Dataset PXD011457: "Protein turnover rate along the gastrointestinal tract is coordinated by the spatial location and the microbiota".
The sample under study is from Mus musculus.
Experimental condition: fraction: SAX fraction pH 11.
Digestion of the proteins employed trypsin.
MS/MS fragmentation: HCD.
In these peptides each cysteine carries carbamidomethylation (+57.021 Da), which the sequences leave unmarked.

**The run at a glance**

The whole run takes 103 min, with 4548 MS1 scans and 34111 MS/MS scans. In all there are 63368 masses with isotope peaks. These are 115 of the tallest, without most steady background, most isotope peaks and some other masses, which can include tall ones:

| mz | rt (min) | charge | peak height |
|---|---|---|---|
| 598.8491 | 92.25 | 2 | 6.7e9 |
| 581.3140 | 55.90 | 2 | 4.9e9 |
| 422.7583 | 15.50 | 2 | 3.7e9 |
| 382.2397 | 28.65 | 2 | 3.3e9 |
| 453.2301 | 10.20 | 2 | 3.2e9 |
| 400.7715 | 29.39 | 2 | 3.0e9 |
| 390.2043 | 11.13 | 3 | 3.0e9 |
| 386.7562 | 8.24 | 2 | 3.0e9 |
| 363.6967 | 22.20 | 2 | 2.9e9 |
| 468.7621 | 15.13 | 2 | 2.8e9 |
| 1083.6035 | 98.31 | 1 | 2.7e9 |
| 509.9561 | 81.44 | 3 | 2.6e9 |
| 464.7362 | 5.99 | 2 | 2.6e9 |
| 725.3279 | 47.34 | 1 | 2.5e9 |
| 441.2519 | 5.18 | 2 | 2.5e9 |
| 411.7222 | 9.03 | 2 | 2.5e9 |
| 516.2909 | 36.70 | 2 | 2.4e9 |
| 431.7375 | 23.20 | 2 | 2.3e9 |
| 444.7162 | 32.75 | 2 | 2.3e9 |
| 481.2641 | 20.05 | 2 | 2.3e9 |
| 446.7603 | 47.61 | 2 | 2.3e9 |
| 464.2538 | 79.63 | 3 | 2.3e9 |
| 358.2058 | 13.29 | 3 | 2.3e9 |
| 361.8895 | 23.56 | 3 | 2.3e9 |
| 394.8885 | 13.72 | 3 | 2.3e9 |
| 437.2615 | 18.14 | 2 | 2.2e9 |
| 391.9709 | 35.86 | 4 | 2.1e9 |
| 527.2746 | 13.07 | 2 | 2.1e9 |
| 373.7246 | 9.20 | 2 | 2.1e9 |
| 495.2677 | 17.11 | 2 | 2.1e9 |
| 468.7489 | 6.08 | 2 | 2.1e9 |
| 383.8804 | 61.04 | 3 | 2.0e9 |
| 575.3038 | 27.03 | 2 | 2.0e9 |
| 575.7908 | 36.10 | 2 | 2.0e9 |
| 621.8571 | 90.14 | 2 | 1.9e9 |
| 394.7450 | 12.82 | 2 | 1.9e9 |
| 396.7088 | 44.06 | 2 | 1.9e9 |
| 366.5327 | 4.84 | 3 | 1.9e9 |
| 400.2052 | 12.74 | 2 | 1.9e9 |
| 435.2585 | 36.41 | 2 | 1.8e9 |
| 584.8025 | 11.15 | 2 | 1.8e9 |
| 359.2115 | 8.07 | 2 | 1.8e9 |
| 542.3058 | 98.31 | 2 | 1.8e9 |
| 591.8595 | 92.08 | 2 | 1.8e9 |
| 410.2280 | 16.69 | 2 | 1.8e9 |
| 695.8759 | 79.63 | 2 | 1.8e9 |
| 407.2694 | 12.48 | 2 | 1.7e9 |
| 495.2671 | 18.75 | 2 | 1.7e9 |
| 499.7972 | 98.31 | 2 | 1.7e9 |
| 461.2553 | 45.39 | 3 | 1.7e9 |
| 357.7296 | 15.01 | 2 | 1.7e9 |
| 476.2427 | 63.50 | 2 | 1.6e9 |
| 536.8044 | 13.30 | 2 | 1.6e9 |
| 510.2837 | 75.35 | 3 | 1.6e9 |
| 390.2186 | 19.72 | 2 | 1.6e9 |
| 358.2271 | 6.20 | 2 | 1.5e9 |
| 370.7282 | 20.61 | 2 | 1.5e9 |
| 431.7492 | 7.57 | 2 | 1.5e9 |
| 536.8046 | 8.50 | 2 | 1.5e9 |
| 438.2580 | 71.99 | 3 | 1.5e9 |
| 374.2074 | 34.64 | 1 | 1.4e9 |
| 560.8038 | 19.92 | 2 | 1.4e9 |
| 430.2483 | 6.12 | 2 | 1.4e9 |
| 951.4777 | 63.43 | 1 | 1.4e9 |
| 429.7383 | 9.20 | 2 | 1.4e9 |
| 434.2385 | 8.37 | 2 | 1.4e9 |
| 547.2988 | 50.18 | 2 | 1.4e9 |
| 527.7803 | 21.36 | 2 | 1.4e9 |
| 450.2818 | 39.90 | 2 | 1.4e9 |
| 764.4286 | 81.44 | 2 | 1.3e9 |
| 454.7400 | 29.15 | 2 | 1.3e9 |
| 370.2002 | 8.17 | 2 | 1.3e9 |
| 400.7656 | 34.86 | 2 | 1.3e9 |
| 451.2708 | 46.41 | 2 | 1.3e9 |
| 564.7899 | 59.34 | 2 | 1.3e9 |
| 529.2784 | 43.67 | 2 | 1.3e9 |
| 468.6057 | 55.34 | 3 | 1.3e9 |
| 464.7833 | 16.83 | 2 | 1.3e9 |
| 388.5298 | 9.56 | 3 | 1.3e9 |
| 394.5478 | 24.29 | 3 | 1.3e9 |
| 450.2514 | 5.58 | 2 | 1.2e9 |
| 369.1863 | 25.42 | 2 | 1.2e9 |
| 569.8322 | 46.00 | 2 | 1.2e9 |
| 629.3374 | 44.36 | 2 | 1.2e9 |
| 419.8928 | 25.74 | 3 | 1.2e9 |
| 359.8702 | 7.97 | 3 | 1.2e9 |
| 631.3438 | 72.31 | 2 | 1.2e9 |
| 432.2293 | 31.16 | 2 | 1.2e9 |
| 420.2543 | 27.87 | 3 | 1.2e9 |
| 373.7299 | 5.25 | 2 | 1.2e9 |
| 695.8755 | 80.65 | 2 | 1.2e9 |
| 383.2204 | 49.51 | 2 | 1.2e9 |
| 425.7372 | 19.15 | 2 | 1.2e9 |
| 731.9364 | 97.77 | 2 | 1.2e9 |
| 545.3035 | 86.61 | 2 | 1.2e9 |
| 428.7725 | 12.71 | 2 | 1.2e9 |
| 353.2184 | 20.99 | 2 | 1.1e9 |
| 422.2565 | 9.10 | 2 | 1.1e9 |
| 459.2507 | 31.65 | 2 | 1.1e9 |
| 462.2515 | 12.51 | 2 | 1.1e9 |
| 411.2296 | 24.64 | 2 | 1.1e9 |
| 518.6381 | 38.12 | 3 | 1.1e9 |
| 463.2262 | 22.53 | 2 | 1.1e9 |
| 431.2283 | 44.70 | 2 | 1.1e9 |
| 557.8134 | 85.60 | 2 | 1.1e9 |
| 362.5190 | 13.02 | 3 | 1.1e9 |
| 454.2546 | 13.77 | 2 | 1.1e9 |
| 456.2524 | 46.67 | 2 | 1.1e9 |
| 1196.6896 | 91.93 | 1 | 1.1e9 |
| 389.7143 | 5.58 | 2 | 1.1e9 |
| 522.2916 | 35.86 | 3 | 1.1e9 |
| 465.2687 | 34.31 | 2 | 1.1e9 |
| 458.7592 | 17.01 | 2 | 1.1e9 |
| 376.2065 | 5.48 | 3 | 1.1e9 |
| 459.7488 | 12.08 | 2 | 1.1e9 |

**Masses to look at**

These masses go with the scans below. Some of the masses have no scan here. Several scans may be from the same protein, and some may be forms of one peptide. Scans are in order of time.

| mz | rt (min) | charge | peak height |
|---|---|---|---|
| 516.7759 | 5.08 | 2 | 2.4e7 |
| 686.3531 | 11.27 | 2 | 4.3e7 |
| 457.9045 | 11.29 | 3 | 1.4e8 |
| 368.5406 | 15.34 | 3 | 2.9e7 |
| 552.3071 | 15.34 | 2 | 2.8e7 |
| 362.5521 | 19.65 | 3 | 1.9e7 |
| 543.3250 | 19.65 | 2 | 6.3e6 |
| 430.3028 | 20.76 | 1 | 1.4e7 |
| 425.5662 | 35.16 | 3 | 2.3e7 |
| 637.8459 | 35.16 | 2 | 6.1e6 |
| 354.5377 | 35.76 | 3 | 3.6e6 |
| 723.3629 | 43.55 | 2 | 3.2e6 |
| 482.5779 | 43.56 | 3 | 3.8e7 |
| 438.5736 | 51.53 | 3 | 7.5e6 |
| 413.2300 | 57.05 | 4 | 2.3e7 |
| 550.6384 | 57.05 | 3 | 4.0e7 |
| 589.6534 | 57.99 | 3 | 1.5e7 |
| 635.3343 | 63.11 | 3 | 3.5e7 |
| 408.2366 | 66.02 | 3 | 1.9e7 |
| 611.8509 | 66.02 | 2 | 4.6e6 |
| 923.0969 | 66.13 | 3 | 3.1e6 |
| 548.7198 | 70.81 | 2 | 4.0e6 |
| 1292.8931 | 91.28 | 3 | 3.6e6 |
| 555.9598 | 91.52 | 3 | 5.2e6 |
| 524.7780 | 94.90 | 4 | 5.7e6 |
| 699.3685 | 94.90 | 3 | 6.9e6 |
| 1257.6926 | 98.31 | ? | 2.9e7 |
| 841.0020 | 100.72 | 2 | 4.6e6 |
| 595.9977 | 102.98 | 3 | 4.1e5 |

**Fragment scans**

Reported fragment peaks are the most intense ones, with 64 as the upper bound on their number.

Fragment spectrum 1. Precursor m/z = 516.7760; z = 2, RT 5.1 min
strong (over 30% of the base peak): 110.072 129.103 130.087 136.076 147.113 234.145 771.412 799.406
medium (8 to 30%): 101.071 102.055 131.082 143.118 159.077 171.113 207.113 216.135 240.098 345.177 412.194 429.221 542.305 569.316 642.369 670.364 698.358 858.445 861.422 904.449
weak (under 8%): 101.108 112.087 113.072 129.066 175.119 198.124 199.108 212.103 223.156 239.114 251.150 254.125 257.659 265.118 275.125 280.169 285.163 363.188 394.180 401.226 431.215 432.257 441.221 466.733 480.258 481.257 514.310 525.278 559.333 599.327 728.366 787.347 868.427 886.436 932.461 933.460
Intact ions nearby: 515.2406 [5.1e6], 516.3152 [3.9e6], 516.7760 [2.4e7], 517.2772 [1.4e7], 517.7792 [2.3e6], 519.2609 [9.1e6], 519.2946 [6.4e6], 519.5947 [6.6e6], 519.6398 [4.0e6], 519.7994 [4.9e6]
Top candidate: ASNRIQESK (0.99)
Source protein: Desmoplakin (Dsp, E9Q557)
Peaks accounted for: 101.071 Q immonium, 101.108 K immonium, 102.055 E immonium, 112.087 R-NH3 immonium, 129.103 y1-H2O, 130.087 y1-NH3, 131.082 a2, 147.113 y1, 159.077 b2, 216.135 y2-H2O, 234.145 y2, 345.177 y3-H2O, 363.188 y3, 401.226 a4, 412.194 b4-NH3, 429.221 b4, 481.257 y8^2, 514.310 a5, 525.278 b5-NH3, 542.305 b5, 642.369 a6, 670.364 b6, 771.412 a7, 799.406 b7, 858.445 a8, 868.427 b8-H2O, 886.436 b8

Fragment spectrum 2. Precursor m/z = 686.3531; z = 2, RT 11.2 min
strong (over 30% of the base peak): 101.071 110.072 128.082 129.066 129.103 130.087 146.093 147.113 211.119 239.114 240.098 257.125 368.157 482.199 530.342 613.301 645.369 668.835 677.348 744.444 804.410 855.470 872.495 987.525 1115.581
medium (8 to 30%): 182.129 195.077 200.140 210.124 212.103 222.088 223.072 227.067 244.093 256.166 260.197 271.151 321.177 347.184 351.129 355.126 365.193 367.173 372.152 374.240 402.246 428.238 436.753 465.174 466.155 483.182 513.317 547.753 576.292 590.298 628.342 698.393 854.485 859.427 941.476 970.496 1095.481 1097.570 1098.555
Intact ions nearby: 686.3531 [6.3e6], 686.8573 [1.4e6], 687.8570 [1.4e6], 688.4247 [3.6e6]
Top candidate: QQQDQVDRNIK (0.99)
Source protein: Non-POU domain-containing octamer-binding protein (Nono, Q99K48)
Peaks accounted for: 101.071 a1, 129.103 y1-H2O, 130.087 y1-NH3, 147.113 y1, 239.114 b2-H2O, 240.098 b2-NH3, 244.093 internal-QD, 257.125 b2, 260.197 y2, 271.151 internal-RN, 367.173 b3-H2O, 368.157 b3-NH3, 372.152 internal-QQD, 374.240 y3, 428.238 y7-NH3^2, 436.753 y7^2, 482.199 b4-H2O, 483.182 b4-NH3, 513.317 y4-NH3, 530.342 y4, 547.753 b9-H2O^2, 613.301 b10^2, 628.342 y5-NH3, 645.369 y5, 677.348 precursor-H2O^2, 744.444 y6, 854.485 y7-H2O, 855.470 y7-NH3, 872.495 y7, 970.496 y8-NH3, 987.525 y8, 1095.481 b9-NH3, 1097.570 y9-H2O, 1098.555 y9-NH3, 1115.581 y9

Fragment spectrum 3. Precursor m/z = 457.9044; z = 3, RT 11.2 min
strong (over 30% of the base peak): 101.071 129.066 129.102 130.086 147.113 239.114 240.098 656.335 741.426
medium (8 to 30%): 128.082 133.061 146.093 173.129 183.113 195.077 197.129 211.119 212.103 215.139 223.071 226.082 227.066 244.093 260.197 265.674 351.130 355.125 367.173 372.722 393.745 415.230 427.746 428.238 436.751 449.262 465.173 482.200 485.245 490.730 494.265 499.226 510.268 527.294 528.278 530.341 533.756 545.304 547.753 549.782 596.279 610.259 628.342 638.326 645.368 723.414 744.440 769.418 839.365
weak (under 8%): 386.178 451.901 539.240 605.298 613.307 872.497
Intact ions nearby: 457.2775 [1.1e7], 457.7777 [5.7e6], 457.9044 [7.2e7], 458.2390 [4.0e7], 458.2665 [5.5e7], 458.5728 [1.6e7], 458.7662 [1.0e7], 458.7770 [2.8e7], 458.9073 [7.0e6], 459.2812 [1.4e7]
The same neutral mass as scan 2, in a different charge state and at about the same time. Recurring here: scan 2's y1, y2, y4, y5, y6, y7 and y7^2.
Top candidate: QQQDQVDRNIK (0.99)
Source protein: Non-POU domain-containing octamer-binding protein (Nono, Q99K48)
Peaks accounted for: 101.071 a1, 129.102 y1-H2O, 130.086 y1-NH3, 147.113 y1, 239.114 b2-H2O, 240.098 b2-NH3, 244.093 internal-QD, 260.197 y2, 265.674 y4^2, 367.173 b3-H2O, 372.722 y6^2, 386.178 internal-DRN, 427.746 y7-H2O^2, 428.238 y7-NH3^2, 436.751 y7^2, 451.901 precursor-H2O^3, 482.200 b4-H2O, 485.245 internal-VDRN, 490.730 b8-H2O^2, 494.265 y8^2, 530.341 y4, 547.753 b9-H2O^2, 549.782 y9-NH3^2, 610.259 b5-H2O, 628.342 y5-NH3, 645.368 y5, 744.440 y6, 872.497 y7

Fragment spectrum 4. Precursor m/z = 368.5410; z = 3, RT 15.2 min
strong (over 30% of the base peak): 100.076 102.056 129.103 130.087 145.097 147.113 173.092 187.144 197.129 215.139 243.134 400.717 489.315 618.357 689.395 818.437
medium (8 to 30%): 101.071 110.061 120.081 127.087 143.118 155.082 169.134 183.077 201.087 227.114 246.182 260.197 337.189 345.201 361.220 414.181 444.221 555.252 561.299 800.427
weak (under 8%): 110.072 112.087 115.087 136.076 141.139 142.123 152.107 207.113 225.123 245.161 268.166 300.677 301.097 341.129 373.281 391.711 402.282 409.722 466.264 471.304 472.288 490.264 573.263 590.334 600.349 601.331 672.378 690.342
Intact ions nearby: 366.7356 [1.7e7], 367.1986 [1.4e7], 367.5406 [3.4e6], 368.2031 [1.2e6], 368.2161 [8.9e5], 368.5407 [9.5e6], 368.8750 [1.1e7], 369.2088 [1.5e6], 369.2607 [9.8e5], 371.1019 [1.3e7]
Top candidate: ATLEAESRVK (0.99)
Source protein: Desmoplakin (Dsp, E9Q557)
Peaks accounted for: 102.056 E immonium, 112.087 R-NH3 immonium, 129.103 y1-H2O, 130.087 y1-NH3, 145.097 a2, 147.113 y1, 155.082 b2-H2O, 173.092 b2, 183.077 internal-EA-H2O, 187.144 internal-TL-CO, 197.129 internal-TL-H2O, 201.087 internal-EA, 215.139 internal-TL, 225.123 internal-LE-H2O, 243.134 internal-LE, 245.161 y4^2, 246.182 y2, 268.166 b3-H2O, 300.677 y5-H2O^2, 345.201 y6^2, 400.717 y7-H2O^2, 402.282 y3, 409.722 y7^2, 444.221 internal-AESR, 466.264 y8^2, 471.304 y4-H2O, 472.288 y4-NH3, 489.315 y4, 600.349 y5-H2O, 601.331 y5-NH3, 618.357 y5, 689.395 y6, 800.427 y7-H2O, 818.437 y7

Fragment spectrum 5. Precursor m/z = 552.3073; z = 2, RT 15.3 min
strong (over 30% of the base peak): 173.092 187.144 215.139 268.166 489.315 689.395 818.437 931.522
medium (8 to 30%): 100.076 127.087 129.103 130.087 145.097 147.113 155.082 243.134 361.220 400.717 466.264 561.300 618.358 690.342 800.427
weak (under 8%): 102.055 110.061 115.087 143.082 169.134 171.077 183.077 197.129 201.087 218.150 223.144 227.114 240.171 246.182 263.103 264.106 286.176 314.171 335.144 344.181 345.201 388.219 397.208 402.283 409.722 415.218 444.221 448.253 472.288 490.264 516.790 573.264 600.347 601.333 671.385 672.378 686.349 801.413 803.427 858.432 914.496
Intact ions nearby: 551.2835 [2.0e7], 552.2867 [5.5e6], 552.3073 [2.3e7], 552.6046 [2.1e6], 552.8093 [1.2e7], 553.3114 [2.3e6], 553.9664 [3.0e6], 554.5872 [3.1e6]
The same neutral mass as scan 4, at another charge and at about the same time. Shared peaks include scan 4's y3, y4, y5, y6, y6^2, y7, y7^2 and y8^2.
Top candidate: ATLEAESRVK (0.99)
Source protein: Desmoplakin (Dsp, E9Q557)
Peaks accounted for: 102.055 E immonium, 129.103 y1-H2O, 130.087 y1-NH3, 145.097 a2, 147.113 y1, 155.082 b2-H2O, 173.092 b2, 183.077 internal-EA-H2O, 187.144 internal-TL-CO, 197.129 internal-TL-H2O, 201.087 internal-EA, 215.139 internal-TL, 243.134 internal-LE, 246.182 y2, 268.166 b3-H2O, 286.176 b3, 314.171 internal-LEA, 344.181 internal-TLE, 345.201 y6^2, 397.208 b4-H2O, 400.717 y7-H2O^2, 402.283 y3, 409.722 y7^2, 415.218 b4, 444.221 internal-AESR, 466.264 y8^2, 472.288 y4-NH3, 489.315 y4, 516.790 y9^2, 600.347 y5-H2O, 601.333 y5-NH3, 618.358 y5, 671.385 y6-H2O, 689.395 y6, 800.427 y7-H2O, 801.413 y7-NH3, 818.437 y7, 858.432 b8, 914.496 y8-NH3, 931.522 y8

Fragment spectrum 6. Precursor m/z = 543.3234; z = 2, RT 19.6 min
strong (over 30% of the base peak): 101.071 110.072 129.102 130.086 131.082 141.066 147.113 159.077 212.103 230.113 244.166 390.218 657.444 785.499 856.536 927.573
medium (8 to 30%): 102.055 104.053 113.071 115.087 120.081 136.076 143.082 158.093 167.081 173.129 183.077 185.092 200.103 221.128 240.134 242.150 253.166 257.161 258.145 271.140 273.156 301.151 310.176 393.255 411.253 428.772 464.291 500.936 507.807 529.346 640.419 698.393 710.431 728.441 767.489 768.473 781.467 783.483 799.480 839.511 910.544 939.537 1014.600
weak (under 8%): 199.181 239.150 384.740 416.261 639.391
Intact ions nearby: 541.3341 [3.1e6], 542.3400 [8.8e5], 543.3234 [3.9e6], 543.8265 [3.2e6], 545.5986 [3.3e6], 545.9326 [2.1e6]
Top candidate: ASAAQLRIQK (0.99)
Source protein: NEDD8-conjugating enzyme Ubc12 (Ube2m, P61082)
Peaks accounted for: 101.071 Q immonium, 115.087 internal-AA-CO, 129.102 y1-H2O, 130.086 y1-NH3, 131.082 a2, 141.066 b2-H2O, 143.082 internal-AA, 147.113 y1, 159.077 b2, 200.103 internal-AQ, 212.103 b3-H2O, 230.113 b3, 242.150 internal-QL, 257.161 y2-H2O, 258.145 y2-NH3, 271.140 internal-AAQ, 273.156 a4, 301.151 b4, 384.740 y6-NH3^2, 393.255 y6^2, 428.772 y7^2, 464.291 y8^2, 507.807 y9^2, 640.419 y5-NH3, 657.444 y5, 698.393 b7, 768.473 y6-NH3, 785.499 y6, 839.511 y7-NH3, 856.536 y7, 910.544 y8-NH3, 927.573 y8, 939.537 b9, 1014.600 y9

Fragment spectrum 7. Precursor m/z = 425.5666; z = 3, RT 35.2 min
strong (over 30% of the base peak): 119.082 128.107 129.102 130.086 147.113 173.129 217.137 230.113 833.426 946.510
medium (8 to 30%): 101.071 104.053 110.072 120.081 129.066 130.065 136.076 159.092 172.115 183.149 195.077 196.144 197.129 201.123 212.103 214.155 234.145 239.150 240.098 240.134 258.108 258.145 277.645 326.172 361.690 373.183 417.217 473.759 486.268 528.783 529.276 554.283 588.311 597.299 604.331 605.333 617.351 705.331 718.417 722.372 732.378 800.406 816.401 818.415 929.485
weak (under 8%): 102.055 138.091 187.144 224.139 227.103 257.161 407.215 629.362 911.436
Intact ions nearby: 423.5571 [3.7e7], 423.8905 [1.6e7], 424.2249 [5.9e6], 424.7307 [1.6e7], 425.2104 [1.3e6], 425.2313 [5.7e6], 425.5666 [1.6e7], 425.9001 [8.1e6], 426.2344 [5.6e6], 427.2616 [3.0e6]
Top candidate: VTQLTDRWQK (0.99)
Source protein: Desmoplakin (Dsp, E9Q557)
Peaks accounted for: 101.071 Q immonium, 129.102 y1-H2O, 130.086 y1-NH3, 138.091 y2^2, 147.113 y1, 159.092 W immonium, 173.129 a2, 201.123 b2, 257.161 y2-H2O, 258.145 y2-NH3, 373.183 internal-TDR, 417.217 y6^2, 473.759 y7^2, 486.268 internal-LTDR, 528.783 y8-H2O^2, 529.276 y8-NH3^2, 588.311 y9^2, 617.351 y4, 732.378 y5, 816.401 y6-NH3, 833.426 y6, 929.485 y7-NH3, 946.510 y7

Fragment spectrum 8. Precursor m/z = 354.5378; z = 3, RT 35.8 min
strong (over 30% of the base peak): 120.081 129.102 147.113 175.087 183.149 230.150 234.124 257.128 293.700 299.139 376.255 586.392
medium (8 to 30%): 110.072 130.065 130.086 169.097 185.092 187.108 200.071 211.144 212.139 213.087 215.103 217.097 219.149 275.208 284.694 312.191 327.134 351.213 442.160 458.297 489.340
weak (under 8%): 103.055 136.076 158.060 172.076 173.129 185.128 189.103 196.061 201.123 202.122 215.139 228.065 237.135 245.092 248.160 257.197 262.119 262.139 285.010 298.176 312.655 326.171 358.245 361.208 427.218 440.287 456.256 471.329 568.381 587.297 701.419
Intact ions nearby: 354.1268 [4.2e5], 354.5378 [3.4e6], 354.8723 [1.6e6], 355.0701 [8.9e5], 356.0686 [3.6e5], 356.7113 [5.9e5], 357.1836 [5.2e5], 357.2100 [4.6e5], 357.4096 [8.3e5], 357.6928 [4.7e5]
Top candidate: NFVDPITKK (0.99)
Source protein: Desmoplakin (Dsp, E9Q557)
Peaks accounted for: 120.081 F immonium, 129.102 y1-H2O, 130.086 y1-NH3, 147.113 y1, 183.149 internal-PI-CO, 185.092 internal-DP-CO, 187.108 internal-VD-CO, 211.144 internal-PI, 212.139 internal-TK-H2O, 213.087 internal-DP, 215.103 internal-VD, 215.139 internal-IT, 230.150 internal-TK, 234.124 a2, 245.092 b2-NH3, 257.197 y2-H2O, 262.119 b2, 275.208 y2, 284.694 y5-H2O^2, 293.700 y5^2, 312.191 internal-PIT, 326.171 internal-DPI, 351.213 y6^2, 358.245 y3-H2O, 376.255 y3, 427.218 internal-DPIT, 440.287 internal-PITK, 471.329 y4-H2O, 489.340 y4, 568.381 y5-H2O, 586.392 y5, 701.419 y6

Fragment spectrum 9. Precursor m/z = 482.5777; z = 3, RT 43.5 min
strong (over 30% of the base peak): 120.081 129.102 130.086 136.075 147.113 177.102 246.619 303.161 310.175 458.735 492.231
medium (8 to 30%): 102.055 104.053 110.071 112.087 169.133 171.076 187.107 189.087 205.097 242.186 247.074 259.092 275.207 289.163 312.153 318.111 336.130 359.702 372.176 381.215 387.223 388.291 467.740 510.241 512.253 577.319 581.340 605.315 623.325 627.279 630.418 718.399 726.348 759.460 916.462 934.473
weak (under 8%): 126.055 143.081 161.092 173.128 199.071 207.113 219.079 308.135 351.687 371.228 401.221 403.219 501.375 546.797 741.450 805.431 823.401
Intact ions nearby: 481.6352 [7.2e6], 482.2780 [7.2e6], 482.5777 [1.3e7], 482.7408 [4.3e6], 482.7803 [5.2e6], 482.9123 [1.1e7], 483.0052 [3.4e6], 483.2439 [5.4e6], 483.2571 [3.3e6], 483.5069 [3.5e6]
Top candidate: ESHRLPVDMAYK (0.99)
Source protein: Desmoplakin (Dsp, E9Q557)
Peaks accounted for: 102.055 a1, 104.053 M immonium, 110.071 H immonium, 112.087 R-NH3 immonium, 129.102 y1-H2O, 130.086 y1-NH3, 136.075 Y immonium, 147.113 y1, 189.087 a2, 199.071 b2-H2O, 219.079 internal-DM-CO, 246.619 b4-H2O^2, 247.074 internal-DM, 303.161 b5-H2O^2, 310.175 y2, 312.153 internal-PVD, 318.111 internal-DMA, 336.130 b3-H2O, 351.687 b6-H2O^2, 381.215 y3, 401.221 b7-H2O^2, 458.735 b8-H2O^2, 467.740 b8^2, 492.231 b4-H2O, 510.241 b4, 512.253 y4, 546.797 y9^2, 605.315 b5-H2O, 623.325 b5, 627.279 y5, 726.348 y6, 823.401 y7, 916.462 b8-H2O, 934.473 b8

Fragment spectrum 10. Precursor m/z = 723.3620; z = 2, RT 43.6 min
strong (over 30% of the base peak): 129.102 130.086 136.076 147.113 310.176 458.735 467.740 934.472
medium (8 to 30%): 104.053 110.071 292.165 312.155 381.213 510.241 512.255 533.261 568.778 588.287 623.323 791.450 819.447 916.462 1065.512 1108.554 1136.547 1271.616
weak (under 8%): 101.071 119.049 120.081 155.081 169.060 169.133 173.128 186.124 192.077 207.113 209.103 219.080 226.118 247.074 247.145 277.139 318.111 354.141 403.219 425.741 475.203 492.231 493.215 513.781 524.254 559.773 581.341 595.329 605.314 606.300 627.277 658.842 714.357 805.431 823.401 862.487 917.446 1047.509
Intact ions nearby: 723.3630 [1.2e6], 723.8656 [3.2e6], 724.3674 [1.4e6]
The same neutral mass as scan 9, at another charge and at about the same time. Shared peaks include that scan's b8, b8^2, y1, y2, y3, y4, y5 and y7.
Top candidate: ESHRLPVDMAYK (0.99)
Source protein: Desmoplakin (Dsp, E9Q557)
Peaks accounted for: 104.053 M immonium, 110.071 H immonium, 129.102 y1-H2O, 130.086 y1-NH3, 136.076 Y immonium, 147.113 y1, 219.080 internal-DM-CO, 247.074 internal-DM, 292.165 y2-H2O, 310.176 y2, 312.155 internal-PVD, 318.111 internal-DMA, 354.141 b3, 381.213 y3, 458.735 b8-H2O^2, 467.740 b8^2, 492.231 b4-H2O, 493.215 b4-NH3, 510.241 b4, 512.255 y4, 524.254 b9-H2O^2, 533.261 b9^2, 559.773 b10-H2O^2, 568.778 b10^2, 595.329 a5, 605.314 b5-H2O, 606.300 b5-NH3, 623.323 b5, 627.277 y5, 658.842 y11^2, 714.357 precursor-H2O^2, 791.450 a7, 819.447 b7, 823.401 y7, 916.462 b8-H2O, 917.446 b8-NH3, 934.472 b8, 1047.509 b9-H2O, 1065.512 b9, 1108.554 a10, 1136.547 b10

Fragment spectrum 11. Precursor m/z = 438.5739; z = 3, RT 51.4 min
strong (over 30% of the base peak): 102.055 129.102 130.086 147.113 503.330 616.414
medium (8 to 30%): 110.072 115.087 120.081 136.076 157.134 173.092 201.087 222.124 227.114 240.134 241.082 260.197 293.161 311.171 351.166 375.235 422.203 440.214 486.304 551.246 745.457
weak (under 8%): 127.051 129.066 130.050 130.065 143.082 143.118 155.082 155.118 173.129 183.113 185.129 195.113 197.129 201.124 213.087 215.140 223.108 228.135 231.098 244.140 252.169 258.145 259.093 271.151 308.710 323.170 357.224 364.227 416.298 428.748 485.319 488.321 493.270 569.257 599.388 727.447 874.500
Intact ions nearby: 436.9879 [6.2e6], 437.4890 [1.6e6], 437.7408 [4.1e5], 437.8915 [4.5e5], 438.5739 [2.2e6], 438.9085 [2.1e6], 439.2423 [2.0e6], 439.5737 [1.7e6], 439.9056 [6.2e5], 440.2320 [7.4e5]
Top candidate: [Gln->pyro-Glu]-QKAEEELSRLK (0.99)
Source protein: Desmoplakin (Dsp, E9Q557)
Peaks accounted for: 102.055 E immonium, 129.102 y1-H2O, 130.086 y1-NH3, 147.113 y1, 173.092 internal-AE-CO, 173.129 internal-LS-CO, 183.113 internal-LS-H2O, 201.087 internal-AE, 201.124 internal-LS, 222.124 b2-H2O, 223.108 b2-NH3, 231.098 internal-EE-CO, 240.134 b2, 241.082 internal-EE-H2O, 244.140 internal-SR, 252.169 y4^2, 259.093 internal-EE, 260.197 y2, 293.161 b3-H2O, 308.710 y5^2, 311.171 b3, 357.224 internal-LSR, 364.227 y6-H2O^2, 416.298 y3, 422.203 b4-H2O, 428.748 y7-H2O^2, 440.214 b4, 485.319 y4-H2O, 486.304 y4-NH3, 493.270 y8-H2O^2, 503.330 y4, 551.246 b5-H2O, 569.257 b5, 599.388 y5-NH3, 616.414 y5, 727.447 y6-H2O, 745.457 y6, 874.500 y7

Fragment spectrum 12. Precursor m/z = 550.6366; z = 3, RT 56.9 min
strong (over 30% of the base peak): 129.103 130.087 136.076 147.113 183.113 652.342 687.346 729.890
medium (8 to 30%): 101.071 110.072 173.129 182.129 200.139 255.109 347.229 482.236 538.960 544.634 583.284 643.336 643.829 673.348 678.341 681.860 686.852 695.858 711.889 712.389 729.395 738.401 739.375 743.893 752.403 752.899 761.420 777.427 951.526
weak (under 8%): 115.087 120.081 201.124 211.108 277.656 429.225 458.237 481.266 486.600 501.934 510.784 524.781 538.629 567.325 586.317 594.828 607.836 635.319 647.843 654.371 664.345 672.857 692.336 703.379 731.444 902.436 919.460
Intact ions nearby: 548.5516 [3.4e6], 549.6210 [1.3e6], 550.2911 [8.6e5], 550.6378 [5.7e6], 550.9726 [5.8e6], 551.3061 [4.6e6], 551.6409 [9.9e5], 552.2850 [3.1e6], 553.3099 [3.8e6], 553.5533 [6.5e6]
Top candidate: QVDRTVGYLRDSIK (0.99)
Source protein: Ectonucleotide pyrophosphatase/phosphodiesterase family member 7 (Enpp7, Q3TIW9)
Peaks accounted for: 101.071 a1, 129.103 y1-H2O, 130.087 y1-NH3, 136.076 Y immonium, 147.113 y1, 173.129 internal-TV-CO, 183.113 internal-TV-H2O, 200.139 a2, 201.124 internal-TV, 211.108 b2-NH3, 347.229 y3, 482.236 b4-NH3, 544.634 precursor-H2O^3, 567.325 y10-H2O^2, 583.284 b5-NH3, 586.317 b10-NH3^2, 594.828 b10^2, 643.336 b11-H2O^2, 643.829 b11-NH3^2, 652.342 b11^2, 654.371 y11^2, 686.852 b12-H2O^2, 687.346 b12-NH3^2, 695.858 b12^2, 703.379 y12-NH3^2, 711.889 y12^2, 712.389 y12^2 isotope, 731.444 y6, 739.375 b7-NH3, 743.893 b13-NH3^2, 752.403 b13^2, 752.899 b13^2 isotope, 761.420 y13^2, 902.436 b8-NH3, 919.460 b8, 951.526 y8

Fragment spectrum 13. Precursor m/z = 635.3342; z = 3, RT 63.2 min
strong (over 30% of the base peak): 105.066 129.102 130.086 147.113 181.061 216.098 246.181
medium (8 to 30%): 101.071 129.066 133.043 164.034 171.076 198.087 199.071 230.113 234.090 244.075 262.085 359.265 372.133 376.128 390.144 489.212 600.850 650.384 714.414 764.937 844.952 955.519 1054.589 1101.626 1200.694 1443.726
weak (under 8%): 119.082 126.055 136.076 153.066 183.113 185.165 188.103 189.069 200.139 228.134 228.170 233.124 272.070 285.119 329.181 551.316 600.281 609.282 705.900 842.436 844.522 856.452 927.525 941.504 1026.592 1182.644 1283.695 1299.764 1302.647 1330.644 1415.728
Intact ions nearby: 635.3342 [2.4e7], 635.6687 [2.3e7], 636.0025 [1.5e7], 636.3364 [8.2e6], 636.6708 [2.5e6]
Top candidate: SQCTQVVQERESLLVK (0.99)
Source protein: Desmoplakin (Dsp, E9Q557)
Peaks accounted for: 101.071 Q immonium, 129.102 y1-H2O, 130.086 y1-NH3, 133.043 C(cam) immonium, 147.113 y1, 188.103 a2, 198.087 b2-H2O, 199.071 b2-NH3, 200.139 internal-QV-CO, 216.098 b2, 228.134 internal-QV, 228.170 y2-H2O, 230.113 internal-TQ, 234.090 internal-CT-CO, 244.075 internal-CT-H2O, 246.181 y2, 262.085 internal-CT, 329.181 internal-TQV, 359.265 y3, 372.133 internal-QCT-H2O, 376.128 b3, 390.144 internal-QCT, 489.212 internal-CTQV, 551.316 y9^2, 600.281 b10-NH3^2, 600.850 y10^2, 650.384 y11^2, 705.900 y12-NH3^2, 714.414 y12^2, 764.937 y13^2, 844.522 y7, 844.952 y14^2, 1101.626 y9, 1200.694 y10, 1299.764 y11

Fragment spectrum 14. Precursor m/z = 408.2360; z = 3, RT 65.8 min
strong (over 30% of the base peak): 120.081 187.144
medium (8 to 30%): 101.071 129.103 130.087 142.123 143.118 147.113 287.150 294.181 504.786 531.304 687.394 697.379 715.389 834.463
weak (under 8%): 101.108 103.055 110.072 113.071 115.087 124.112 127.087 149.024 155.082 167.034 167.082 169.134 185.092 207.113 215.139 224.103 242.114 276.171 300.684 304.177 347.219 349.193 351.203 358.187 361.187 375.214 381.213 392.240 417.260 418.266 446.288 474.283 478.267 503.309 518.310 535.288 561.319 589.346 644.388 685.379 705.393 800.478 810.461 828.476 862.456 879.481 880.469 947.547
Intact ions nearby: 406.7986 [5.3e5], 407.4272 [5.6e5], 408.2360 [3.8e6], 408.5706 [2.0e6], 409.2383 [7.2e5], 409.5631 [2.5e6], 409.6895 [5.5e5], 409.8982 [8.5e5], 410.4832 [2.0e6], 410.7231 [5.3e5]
Top candidate: TIFRAVGPSFK (0.99)
Source protein: Ectonucleotide pyrophosphatase/phosphodiesterase family member 7 (Enpp7, Q3TIW9)
Peaks accounted for: 101.108 K immonium, 120.081 F immonium, 127.087 internal-GP-CO, 129.103 y1-H2O, 130.087 y1-NH3, 147.113 y1, 155.082 internal-GP, 167.082 internal-PS-H2O, 185.092 internal-PS, 187.144 a2, 215.139 b2, 224.103 internal-GPS-H2O, 242.114 internal-GPS, 276.171 y2-H2O, 294.181 y2, 304.177 internal-FR, 375.214 internal-FRA, 381.213 y3, 417.260 internal-IFR, 474.283 internal-FRAV, 478.267 y4, 504.786 y9^2, 518.310 b4, 535.288 y5, 589.346 b5, 705.393 y7

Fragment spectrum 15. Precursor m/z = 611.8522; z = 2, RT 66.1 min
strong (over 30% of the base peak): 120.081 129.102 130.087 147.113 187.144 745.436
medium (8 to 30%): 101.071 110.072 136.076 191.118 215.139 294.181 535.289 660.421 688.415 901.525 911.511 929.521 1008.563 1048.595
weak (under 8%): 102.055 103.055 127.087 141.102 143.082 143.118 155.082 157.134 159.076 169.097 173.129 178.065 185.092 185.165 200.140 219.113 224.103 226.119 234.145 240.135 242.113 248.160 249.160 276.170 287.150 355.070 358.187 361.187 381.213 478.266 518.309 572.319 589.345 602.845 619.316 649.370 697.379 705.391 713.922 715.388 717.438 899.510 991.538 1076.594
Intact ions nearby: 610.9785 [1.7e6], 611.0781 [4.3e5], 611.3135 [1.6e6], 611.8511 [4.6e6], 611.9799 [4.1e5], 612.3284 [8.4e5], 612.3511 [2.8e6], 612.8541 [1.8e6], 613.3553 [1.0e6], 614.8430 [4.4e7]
The same neutral mass as scan 14, at another charge and at about the same time. Recurring here: scan 14's b4, b5, y1, y2, y3, y4, y5 and y7.
Top candidate: TIFRAVGPSFK (0.99)
Source protein: Ectonucleotide pyrophosphatase/phosphodiesterase family member 7 (Enpp7, Q3TIW9)
Peaks accounted for: 120.081 F immonium, 127.087 internal-GP-CO, 129.102 y1-H2O, 130.087 y1-NH3, 147.113 y1, 155.082 internal-GP, 185.092 internal-PS, 187.144 a2, 215.139 b2, 224.103 internal-GPS-H2O, 242.113 internal-GPS, 276.170 y2-H2O, 294.181 y2, 381.213 y3, 478.266 y4, 518.309 b4, 535.289 y5, 572.319 b5-NH3, 589.345 b5, 602.845 precursor-H2O^2, 660.421 a6, 688.415 b6, 705.391 y7, 717.438 a7, 745.436 b7, 901.525 a9, 911.511 b9-H2O, 929.521 b9, 991.538 y9-NH3, 1008.563 y9, 1048.595 a10, 1076.594 b10

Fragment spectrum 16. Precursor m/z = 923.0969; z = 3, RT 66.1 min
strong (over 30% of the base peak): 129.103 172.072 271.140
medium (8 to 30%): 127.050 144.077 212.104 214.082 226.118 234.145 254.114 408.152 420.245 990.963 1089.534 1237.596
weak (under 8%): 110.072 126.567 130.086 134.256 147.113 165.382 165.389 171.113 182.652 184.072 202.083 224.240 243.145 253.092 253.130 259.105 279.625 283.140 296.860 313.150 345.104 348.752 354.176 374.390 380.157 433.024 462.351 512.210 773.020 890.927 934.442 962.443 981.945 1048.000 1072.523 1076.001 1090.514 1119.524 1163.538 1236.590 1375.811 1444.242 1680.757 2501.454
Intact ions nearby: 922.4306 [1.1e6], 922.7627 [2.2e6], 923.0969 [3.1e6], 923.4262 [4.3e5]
Top candidate: NGVGNSSGLGGSVN[Deamidated]DDVFSSSRHDSVSK via the M+1 peak (0.90)
Source protein: Desmoplakin (Dsp, E9Q557)
Peaks accounted for: 110.072 H immonium, 129.103 y1-H2O, 130.086 y1-NH3, 144.077 a2, 147.113 y1, 171.113 internal-GL, 172.072 b2, 184.072 internal-NS-H2O, 202.083 internal-NS, 234.145 y2, 243.145 a3, 253.092 internal-HD, 253.130 b3-H2O, 254.114 b3-NH3, 259.105 internal-GNS, 271.140 b3, 420.245 y4, 512.210 b6-NH3, 962.443 y18^2, 981.945 y19-H2O^2, 990.963 y19^2, 1072.523 y10-NH3, 1076.001 y21^2, 1089.534 y10, 1119.524 y22^2, 1236.590 y11, 1237.596 y11 isotope, 1680.757 y15

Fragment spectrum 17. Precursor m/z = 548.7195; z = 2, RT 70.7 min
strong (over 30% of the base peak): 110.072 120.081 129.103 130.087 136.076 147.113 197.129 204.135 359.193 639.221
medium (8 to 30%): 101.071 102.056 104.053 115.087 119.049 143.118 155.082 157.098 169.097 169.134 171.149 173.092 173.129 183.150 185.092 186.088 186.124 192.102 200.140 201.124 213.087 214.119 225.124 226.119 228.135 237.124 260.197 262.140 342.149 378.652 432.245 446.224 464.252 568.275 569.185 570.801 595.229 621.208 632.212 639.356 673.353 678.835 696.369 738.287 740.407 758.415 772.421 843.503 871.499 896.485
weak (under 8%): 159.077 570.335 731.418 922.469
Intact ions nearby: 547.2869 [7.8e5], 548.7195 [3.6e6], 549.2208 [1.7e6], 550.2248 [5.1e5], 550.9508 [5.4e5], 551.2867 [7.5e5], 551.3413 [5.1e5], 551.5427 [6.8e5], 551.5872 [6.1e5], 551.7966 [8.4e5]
Top candidate: unidentified

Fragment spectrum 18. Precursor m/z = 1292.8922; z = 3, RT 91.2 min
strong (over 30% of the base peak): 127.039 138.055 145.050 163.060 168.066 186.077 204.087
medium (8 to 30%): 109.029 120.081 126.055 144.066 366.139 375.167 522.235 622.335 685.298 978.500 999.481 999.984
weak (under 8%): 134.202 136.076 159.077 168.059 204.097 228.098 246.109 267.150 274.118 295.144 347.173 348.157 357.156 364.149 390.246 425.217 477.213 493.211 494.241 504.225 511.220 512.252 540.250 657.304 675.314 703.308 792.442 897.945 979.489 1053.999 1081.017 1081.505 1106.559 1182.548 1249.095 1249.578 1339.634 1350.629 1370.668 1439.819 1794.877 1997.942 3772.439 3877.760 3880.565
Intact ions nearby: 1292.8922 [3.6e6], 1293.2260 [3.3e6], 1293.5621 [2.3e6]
Top candidate: TGSFFYPGGN[Glycan:HexNAc2Hex6]VTYQGEAVTMSRK via the M+1 peak (0.90)
Source protein: Ectonucleotide pyrophosphatase/phosphodiesterase family member 7 (Enpp7, Q3TIW9)
Peaks accounted for: 120.081 F immonium, 136.076 Y immonium, 138.055 ox HexNAc fragment, 144.066 ox HexNAc fragment, 159.077 b2, 168.066 ox HexNAc-2H2O, 186.077 ox HexNAc-H2O, 204.087 ox HexNAc, 228.098 b3-H2O, 246.109 b3, 267.150 internal-FF-CO, 295.144 internal-FF, 366.139 ox HexHexNAc, 375.167 b4-H2O, 390.246 y3, 425.217 internal-PGGNV, 512.252 a5, 522.235 b5-H2O, 540.250 b5, 622.335 y5, 675.314 a6, 685.298 b6-H2O, 703.308 b6, 792.442 y7, 897.945 y17^2, 978.500 y9, 979.489 y18^2, 1106.559 y10, 1249.095 Y0^2, 1350.629 Y1^2, 1370.668 y12, 1794.877 y17

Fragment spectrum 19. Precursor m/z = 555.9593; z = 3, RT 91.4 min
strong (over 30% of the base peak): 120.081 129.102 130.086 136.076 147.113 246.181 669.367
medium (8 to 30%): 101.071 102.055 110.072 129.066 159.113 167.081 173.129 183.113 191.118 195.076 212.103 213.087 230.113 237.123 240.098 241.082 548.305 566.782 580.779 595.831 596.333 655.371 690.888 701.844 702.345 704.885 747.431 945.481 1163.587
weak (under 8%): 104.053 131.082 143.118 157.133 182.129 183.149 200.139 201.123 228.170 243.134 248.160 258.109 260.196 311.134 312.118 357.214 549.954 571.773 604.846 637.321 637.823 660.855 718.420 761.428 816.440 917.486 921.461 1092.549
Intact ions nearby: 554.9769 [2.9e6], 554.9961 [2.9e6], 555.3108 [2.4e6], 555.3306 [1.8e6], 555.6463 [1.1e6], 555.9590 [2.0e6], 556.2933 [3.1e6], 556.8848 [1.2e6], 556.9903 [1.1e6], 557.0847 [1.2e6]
Top candidate: QEAFSIRMSQLEVK (0.90)
Source protein: Desmoplakin (Dsp, E9Q557)
Peaks accounted for: 101.071 a1, 102.055 E immonium, 104.053 M immonium, 120.081 F immonium, 129.102 y1-H2O, 130.086 y1-NH3, 147.113 y1, 173.129 internal-SI-CO, 183.113 internal-SI-H2O, 201.123 internal-SI, 228.170 y2-H2O, 230.113 a2, 240.098 b2-H2O, 241.082 b2-NH3, 243.134 internal-LE, 246.181 y2, 258.109 b2, 311.134 b3-H2O, 312.118 b3-NH3, 357.214 y3-H2O, 549.954 precursor-H2O^3, 580.779 b10-H2O^2, 595.831 y10^2, 596.333 y10^2 isotope, 637.321 b11-H2O^2, 637.823 b11-H2O^2 isotope, 660.855 y11-NH3^2, 669.367 y11^2, 701.844 b12-H2O^2, 702.345 b12-H2O^2 isotope, 704.885 y12^2

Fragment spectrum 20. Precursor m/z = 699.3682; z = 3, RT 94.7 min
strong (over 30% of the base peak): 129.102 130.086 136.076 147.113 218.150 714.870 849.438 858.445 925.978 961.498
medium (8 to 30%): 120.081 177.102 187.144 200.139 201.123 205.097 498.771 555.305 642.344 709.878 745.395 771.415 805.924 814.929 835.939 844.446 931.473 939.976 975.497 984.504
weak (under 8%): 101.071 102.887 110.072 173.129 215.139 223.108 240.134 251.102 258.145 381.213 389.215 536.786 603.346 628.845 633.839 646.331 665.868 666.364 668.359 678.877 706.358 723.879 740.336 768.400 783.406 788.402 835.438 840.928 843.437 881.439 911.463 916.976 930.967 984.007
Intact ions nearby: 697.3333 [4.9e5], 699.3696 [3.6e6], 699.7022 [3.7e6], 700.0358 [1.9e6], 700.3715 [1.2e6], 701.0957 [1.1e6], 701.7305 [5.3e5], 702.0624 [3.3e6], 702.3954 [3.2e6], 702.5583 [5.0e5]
Top candidate: GFIDGRAAQRLQDISSYAK (0.99)
Source protein: Desmoplakin (Dsp, E9Q557)
Peaks accounted for: 101.071 Q immonium, 120.081 F immonium, 129.102 y1-H2O, 130.086 y1-NH3, 136.076 Y immonium, 147.113 y1, 177.102 a2, 200.139 y2-H2O, 201.123 y2-NH3, 205.097 b2, 218.150 y2, 223.108 internal-SY-CO, 251.102 internal-SY, 381.213 y3, 536.786 b10^2, 646.331 b6, 668.359 y6, 706.358 b13-NH3^2, 714.870 b13^2, 771.415 b14^2, 788.402 b8, 805.924 b15-H2O^2, 814.929 b15^2, 849.438 b16-H2O^2, 858.445 b16^2, 881.439 y16-NH3^2, 930.967 b17-H2O^2, 931.473 b17-H2O^2 isotope, 939.976 b17^2, 975.497 b18^2

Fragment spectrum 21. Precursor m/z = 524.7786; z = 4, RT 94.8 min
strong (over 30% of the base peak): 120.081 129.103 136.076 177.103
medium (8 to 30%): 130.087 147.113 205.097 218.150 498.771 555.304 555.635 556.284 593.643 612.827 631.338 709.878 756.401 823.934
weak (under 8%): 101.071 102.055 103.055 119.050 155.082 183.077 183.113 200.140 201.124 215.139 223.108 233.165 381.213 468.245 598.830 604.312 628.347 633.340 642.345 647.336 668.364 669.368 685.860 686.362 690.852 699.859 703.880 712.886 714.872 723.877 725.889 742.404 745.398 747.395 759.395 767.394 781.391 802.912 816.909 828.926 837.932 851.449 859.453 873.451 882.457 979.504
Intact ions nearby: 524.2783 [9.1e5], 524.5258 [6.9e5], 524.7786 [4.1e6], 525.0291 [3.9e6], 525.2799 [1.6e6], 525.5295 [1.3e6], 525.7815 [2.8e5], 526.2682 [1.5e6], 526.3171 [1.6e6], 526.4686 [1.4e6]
Same neutral mass as scan 20, at another charge and at about the same time. The peaks in common include that scan's b2, b13^2, y1, y2, y3 and y6.
Top candidate: GFIDGRAAQRLQDISSYAK (0.99)
Source protein: Desmoplakin (Dsp, E9Q557)
Peaks accounted for: 101.071 Q immonium, 120.081 F immonium, 129.103 y1-H2O, 130.087 y1-NH3, 136.076 Y immonium, 147.113 y1, 177.103 a2, 200.140 y2-H2O, 201.124 y2-NH3, 205.097 b2, 218.150 y2, 381.213 y3, 468.245 y4, 555.304 y15^3, 555.635 y15^3 isotope, 593.643 y16^3, 631.338 y17^3, 668.364 y6, 714.872 b13^2, 725.889 y13^2, 823.934 y15-NH3^2

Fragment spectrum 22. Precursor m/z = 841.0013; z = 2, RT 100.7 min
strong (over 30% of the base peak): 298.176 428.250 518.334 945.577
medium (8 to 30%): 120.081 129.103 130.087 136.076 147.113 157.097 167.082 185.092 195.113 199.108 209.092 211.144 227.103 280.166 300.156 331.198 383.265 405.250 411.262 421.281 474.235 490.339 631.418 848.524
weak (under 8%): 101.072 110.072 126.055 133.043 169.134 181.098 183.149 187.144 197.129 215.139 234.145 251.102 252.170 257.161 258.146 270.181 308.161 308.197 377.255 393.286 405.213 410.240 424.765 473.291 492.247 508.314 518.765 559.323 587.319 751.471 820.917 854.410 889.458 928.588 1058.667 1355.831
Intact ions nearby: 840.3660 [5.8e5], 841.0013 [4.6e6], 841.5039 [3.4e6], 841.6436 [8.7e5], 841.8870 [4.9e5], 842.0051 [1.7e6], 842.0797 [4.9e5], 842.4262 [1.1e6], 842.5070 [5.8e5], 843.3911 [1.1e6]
Top candidate: EPVPSILPPPLIPPSK (0.99)
Source protein: Epidermal growth factor receptor substrate 15-like 1 (Eps15l1, Q60902)
Peaks accounted for: 129.103 y1-H2O, 130.087 y1-NH3, 147.113 y1, 157.097 internal-PS-CO, 167.082 internal-PS-H2O, 169.134 internal-PV-CO, 183.149 internal-LP-CO, 185.092 internal-PS, 195.113 internal-PP, 197.129 internal-PV, 199.108 a2, 209.092 b2-H2O, 211.144 internal-LP, 227.103 b2, 234.145 y2, 298.176 a3, 308.161 b3-H2O, 308.197 internal-LPP, 331.198 y3, 405.213 b4-H2O, 405.250 internal-LPPP, 410.240 y4-H2O, 411.262 internal-PSIL, 421.281 internal-ILPP, 424.765 y8^2, 428.250 y4, 473.291 y9^2, 492.247 b5-H2O, 508.314 internal-PSILP, 518.334 internal-PPPLI, 751.471 y7, 848.524 y8, 945.577 y9, 1058.667 y10, 1355.831 y13

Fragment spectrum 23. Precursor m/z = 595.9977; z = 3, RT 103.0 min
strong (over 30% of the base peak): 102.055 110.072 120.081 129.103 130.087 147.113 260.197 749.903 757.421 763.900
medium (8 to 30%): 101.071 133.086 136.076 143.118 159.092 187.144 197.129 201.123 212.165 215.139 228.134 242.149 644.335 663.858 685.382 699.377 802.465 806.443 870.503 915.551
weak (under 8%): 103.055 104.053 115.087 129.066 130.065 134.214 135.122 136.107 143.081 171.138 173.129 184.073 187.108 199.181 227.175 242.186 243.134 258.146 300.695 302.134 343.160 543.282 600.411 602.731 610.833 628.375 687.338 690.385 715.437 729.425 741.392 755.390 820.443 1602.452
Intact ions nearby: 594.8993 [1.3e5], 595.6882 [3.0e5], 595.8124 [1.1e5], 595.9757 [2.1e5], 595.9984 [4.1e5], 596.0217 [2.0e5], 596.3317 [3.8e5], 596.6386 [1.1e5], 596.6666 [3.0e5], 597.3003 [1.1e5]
Top candidate: NSLRSEIERLQAEIK (0.90)
Source protein: Desmoplakin (Dsp, E9Q557)
Peaks accounted for: 101.071 Q immonium, 102.055 E immonium, 129.103 y1-H2O, 130.087 y1-NH3, 147.113 y1, 184.073 b2-H2O, 242.186 y2-H2O, 260.197 y2, 543.282 b9^2, 663.858 b11^2, 687.338 b6, 699.377 b12^2, 755.390 b13-NH3^2, 763.900 b13^2, 820.443 b14^2
Likely interfering peptide: ISRGTIEILSDVQLIK (3+, m/z 595.69): 201.123 b2, 600.411 y5, 628.375 b6, 715.437 y6, 757.421 b7, 802.465 y7, 870.503 b8, 915.551 y8

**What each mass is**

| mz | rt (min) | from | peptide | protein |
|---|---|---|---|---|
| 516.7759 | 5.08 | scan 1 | ASNRIQESK | Dsp |
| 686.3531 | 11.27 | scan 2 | QQQDQVDRNIK | Nono |
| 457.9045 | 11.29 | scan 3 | QQQDQVDRNIK | Nono |
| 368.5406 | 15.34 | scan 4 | ATLEAESRVK | Dsp |
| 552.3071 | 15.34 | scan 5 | ATLEAESRVK | Dsp |
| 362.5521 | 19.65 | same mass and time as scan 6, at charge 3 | ASAAQLRIQK | Ube2m |
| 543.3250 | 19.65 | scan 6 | ASAAQLRIQK | Ube2m |
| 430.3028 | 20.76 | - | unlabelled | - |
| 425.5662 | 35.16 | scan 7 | VTQLTDRWQK | Dsp |
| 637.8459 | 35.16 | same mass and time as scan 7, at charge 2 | VTQLTDRWQK | Dsp |
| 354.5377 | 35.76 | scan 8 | NFVDPITKK | Dsp |
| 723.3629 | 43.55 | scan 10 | ESHRLPVDMAYK | Dsp |
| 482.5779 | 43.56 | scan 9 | ESHRLPVDMAYK | Dsp |
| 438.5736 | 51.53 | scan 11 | [Gln->pyro-Glu]-QKAEEELSRLK | Dsp |
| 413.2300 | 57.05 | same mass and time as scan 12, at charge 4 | QVDRTVGYLRDSIK | Enpp7 |
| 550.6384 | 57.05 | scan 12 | QVDRTVGYLRDSIK | Enpp7 |
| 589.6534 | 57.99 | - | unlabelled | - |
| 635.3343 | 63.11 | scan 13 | SQCTQVVQERESLLVK | Dsp |
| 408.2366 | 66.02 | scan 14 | TIFRAVGPSFK | Enpp7 |
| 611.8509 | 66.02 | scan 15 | TIFRAVGPSFK | Enpp7 |
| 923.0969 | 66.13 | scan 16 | NGVGNSSGLGGSVN[Deamidated]DDVFSSSRHDSVSK via the M+1 peak | Dsp |
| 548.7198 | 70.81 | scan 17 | unlabelled | - |
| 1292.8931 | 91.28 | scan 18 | TGSFFYPGGN[Glycan:HexNAc2Hex6]VTYQGEAVTMSRK via the M+1 peak | Enpp7 |
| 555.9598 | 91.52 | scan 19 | QEAFSIRMSQLEVK | Dsp |
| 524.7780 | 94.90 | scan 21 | GFIDGRAAQRLQDISSYAK | Dsp |
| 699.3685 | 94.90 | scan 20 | GFIDGRAAQRLQDISSYAK | Dsp |
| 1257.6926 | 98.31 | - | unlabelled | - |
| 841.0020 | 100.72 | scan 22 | EPVPSILPPPLIPPSK | Eps15l1 |
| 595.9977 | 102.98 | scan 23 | NSLRSEIERLQAEIK | Dsp |

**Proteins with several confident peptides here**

- Scans 1, 4, 5, 7, 8, 9, 10, 11, 13, 16, 19, 20, 21 and 23: 11 peptides of Desmoplakin (Dsp, E9Q557). These scans cover residues 321-334, 872-881, 1583-1593, 1806-1830, 1853-1862, 1905-1919, 2183-2191, 2394-2405, 2577-2604 and 2766-2784 of its 2883 residues.
- Scans 12, 14, 15 and 18: 3 peptides of Ectonucleotide pyrophosphatase/phosphodiesterase family member 7 (Enpp7, Q3TIW9). These scans cover residues 134-156, 215-228 and 361-371 of its 439 residues.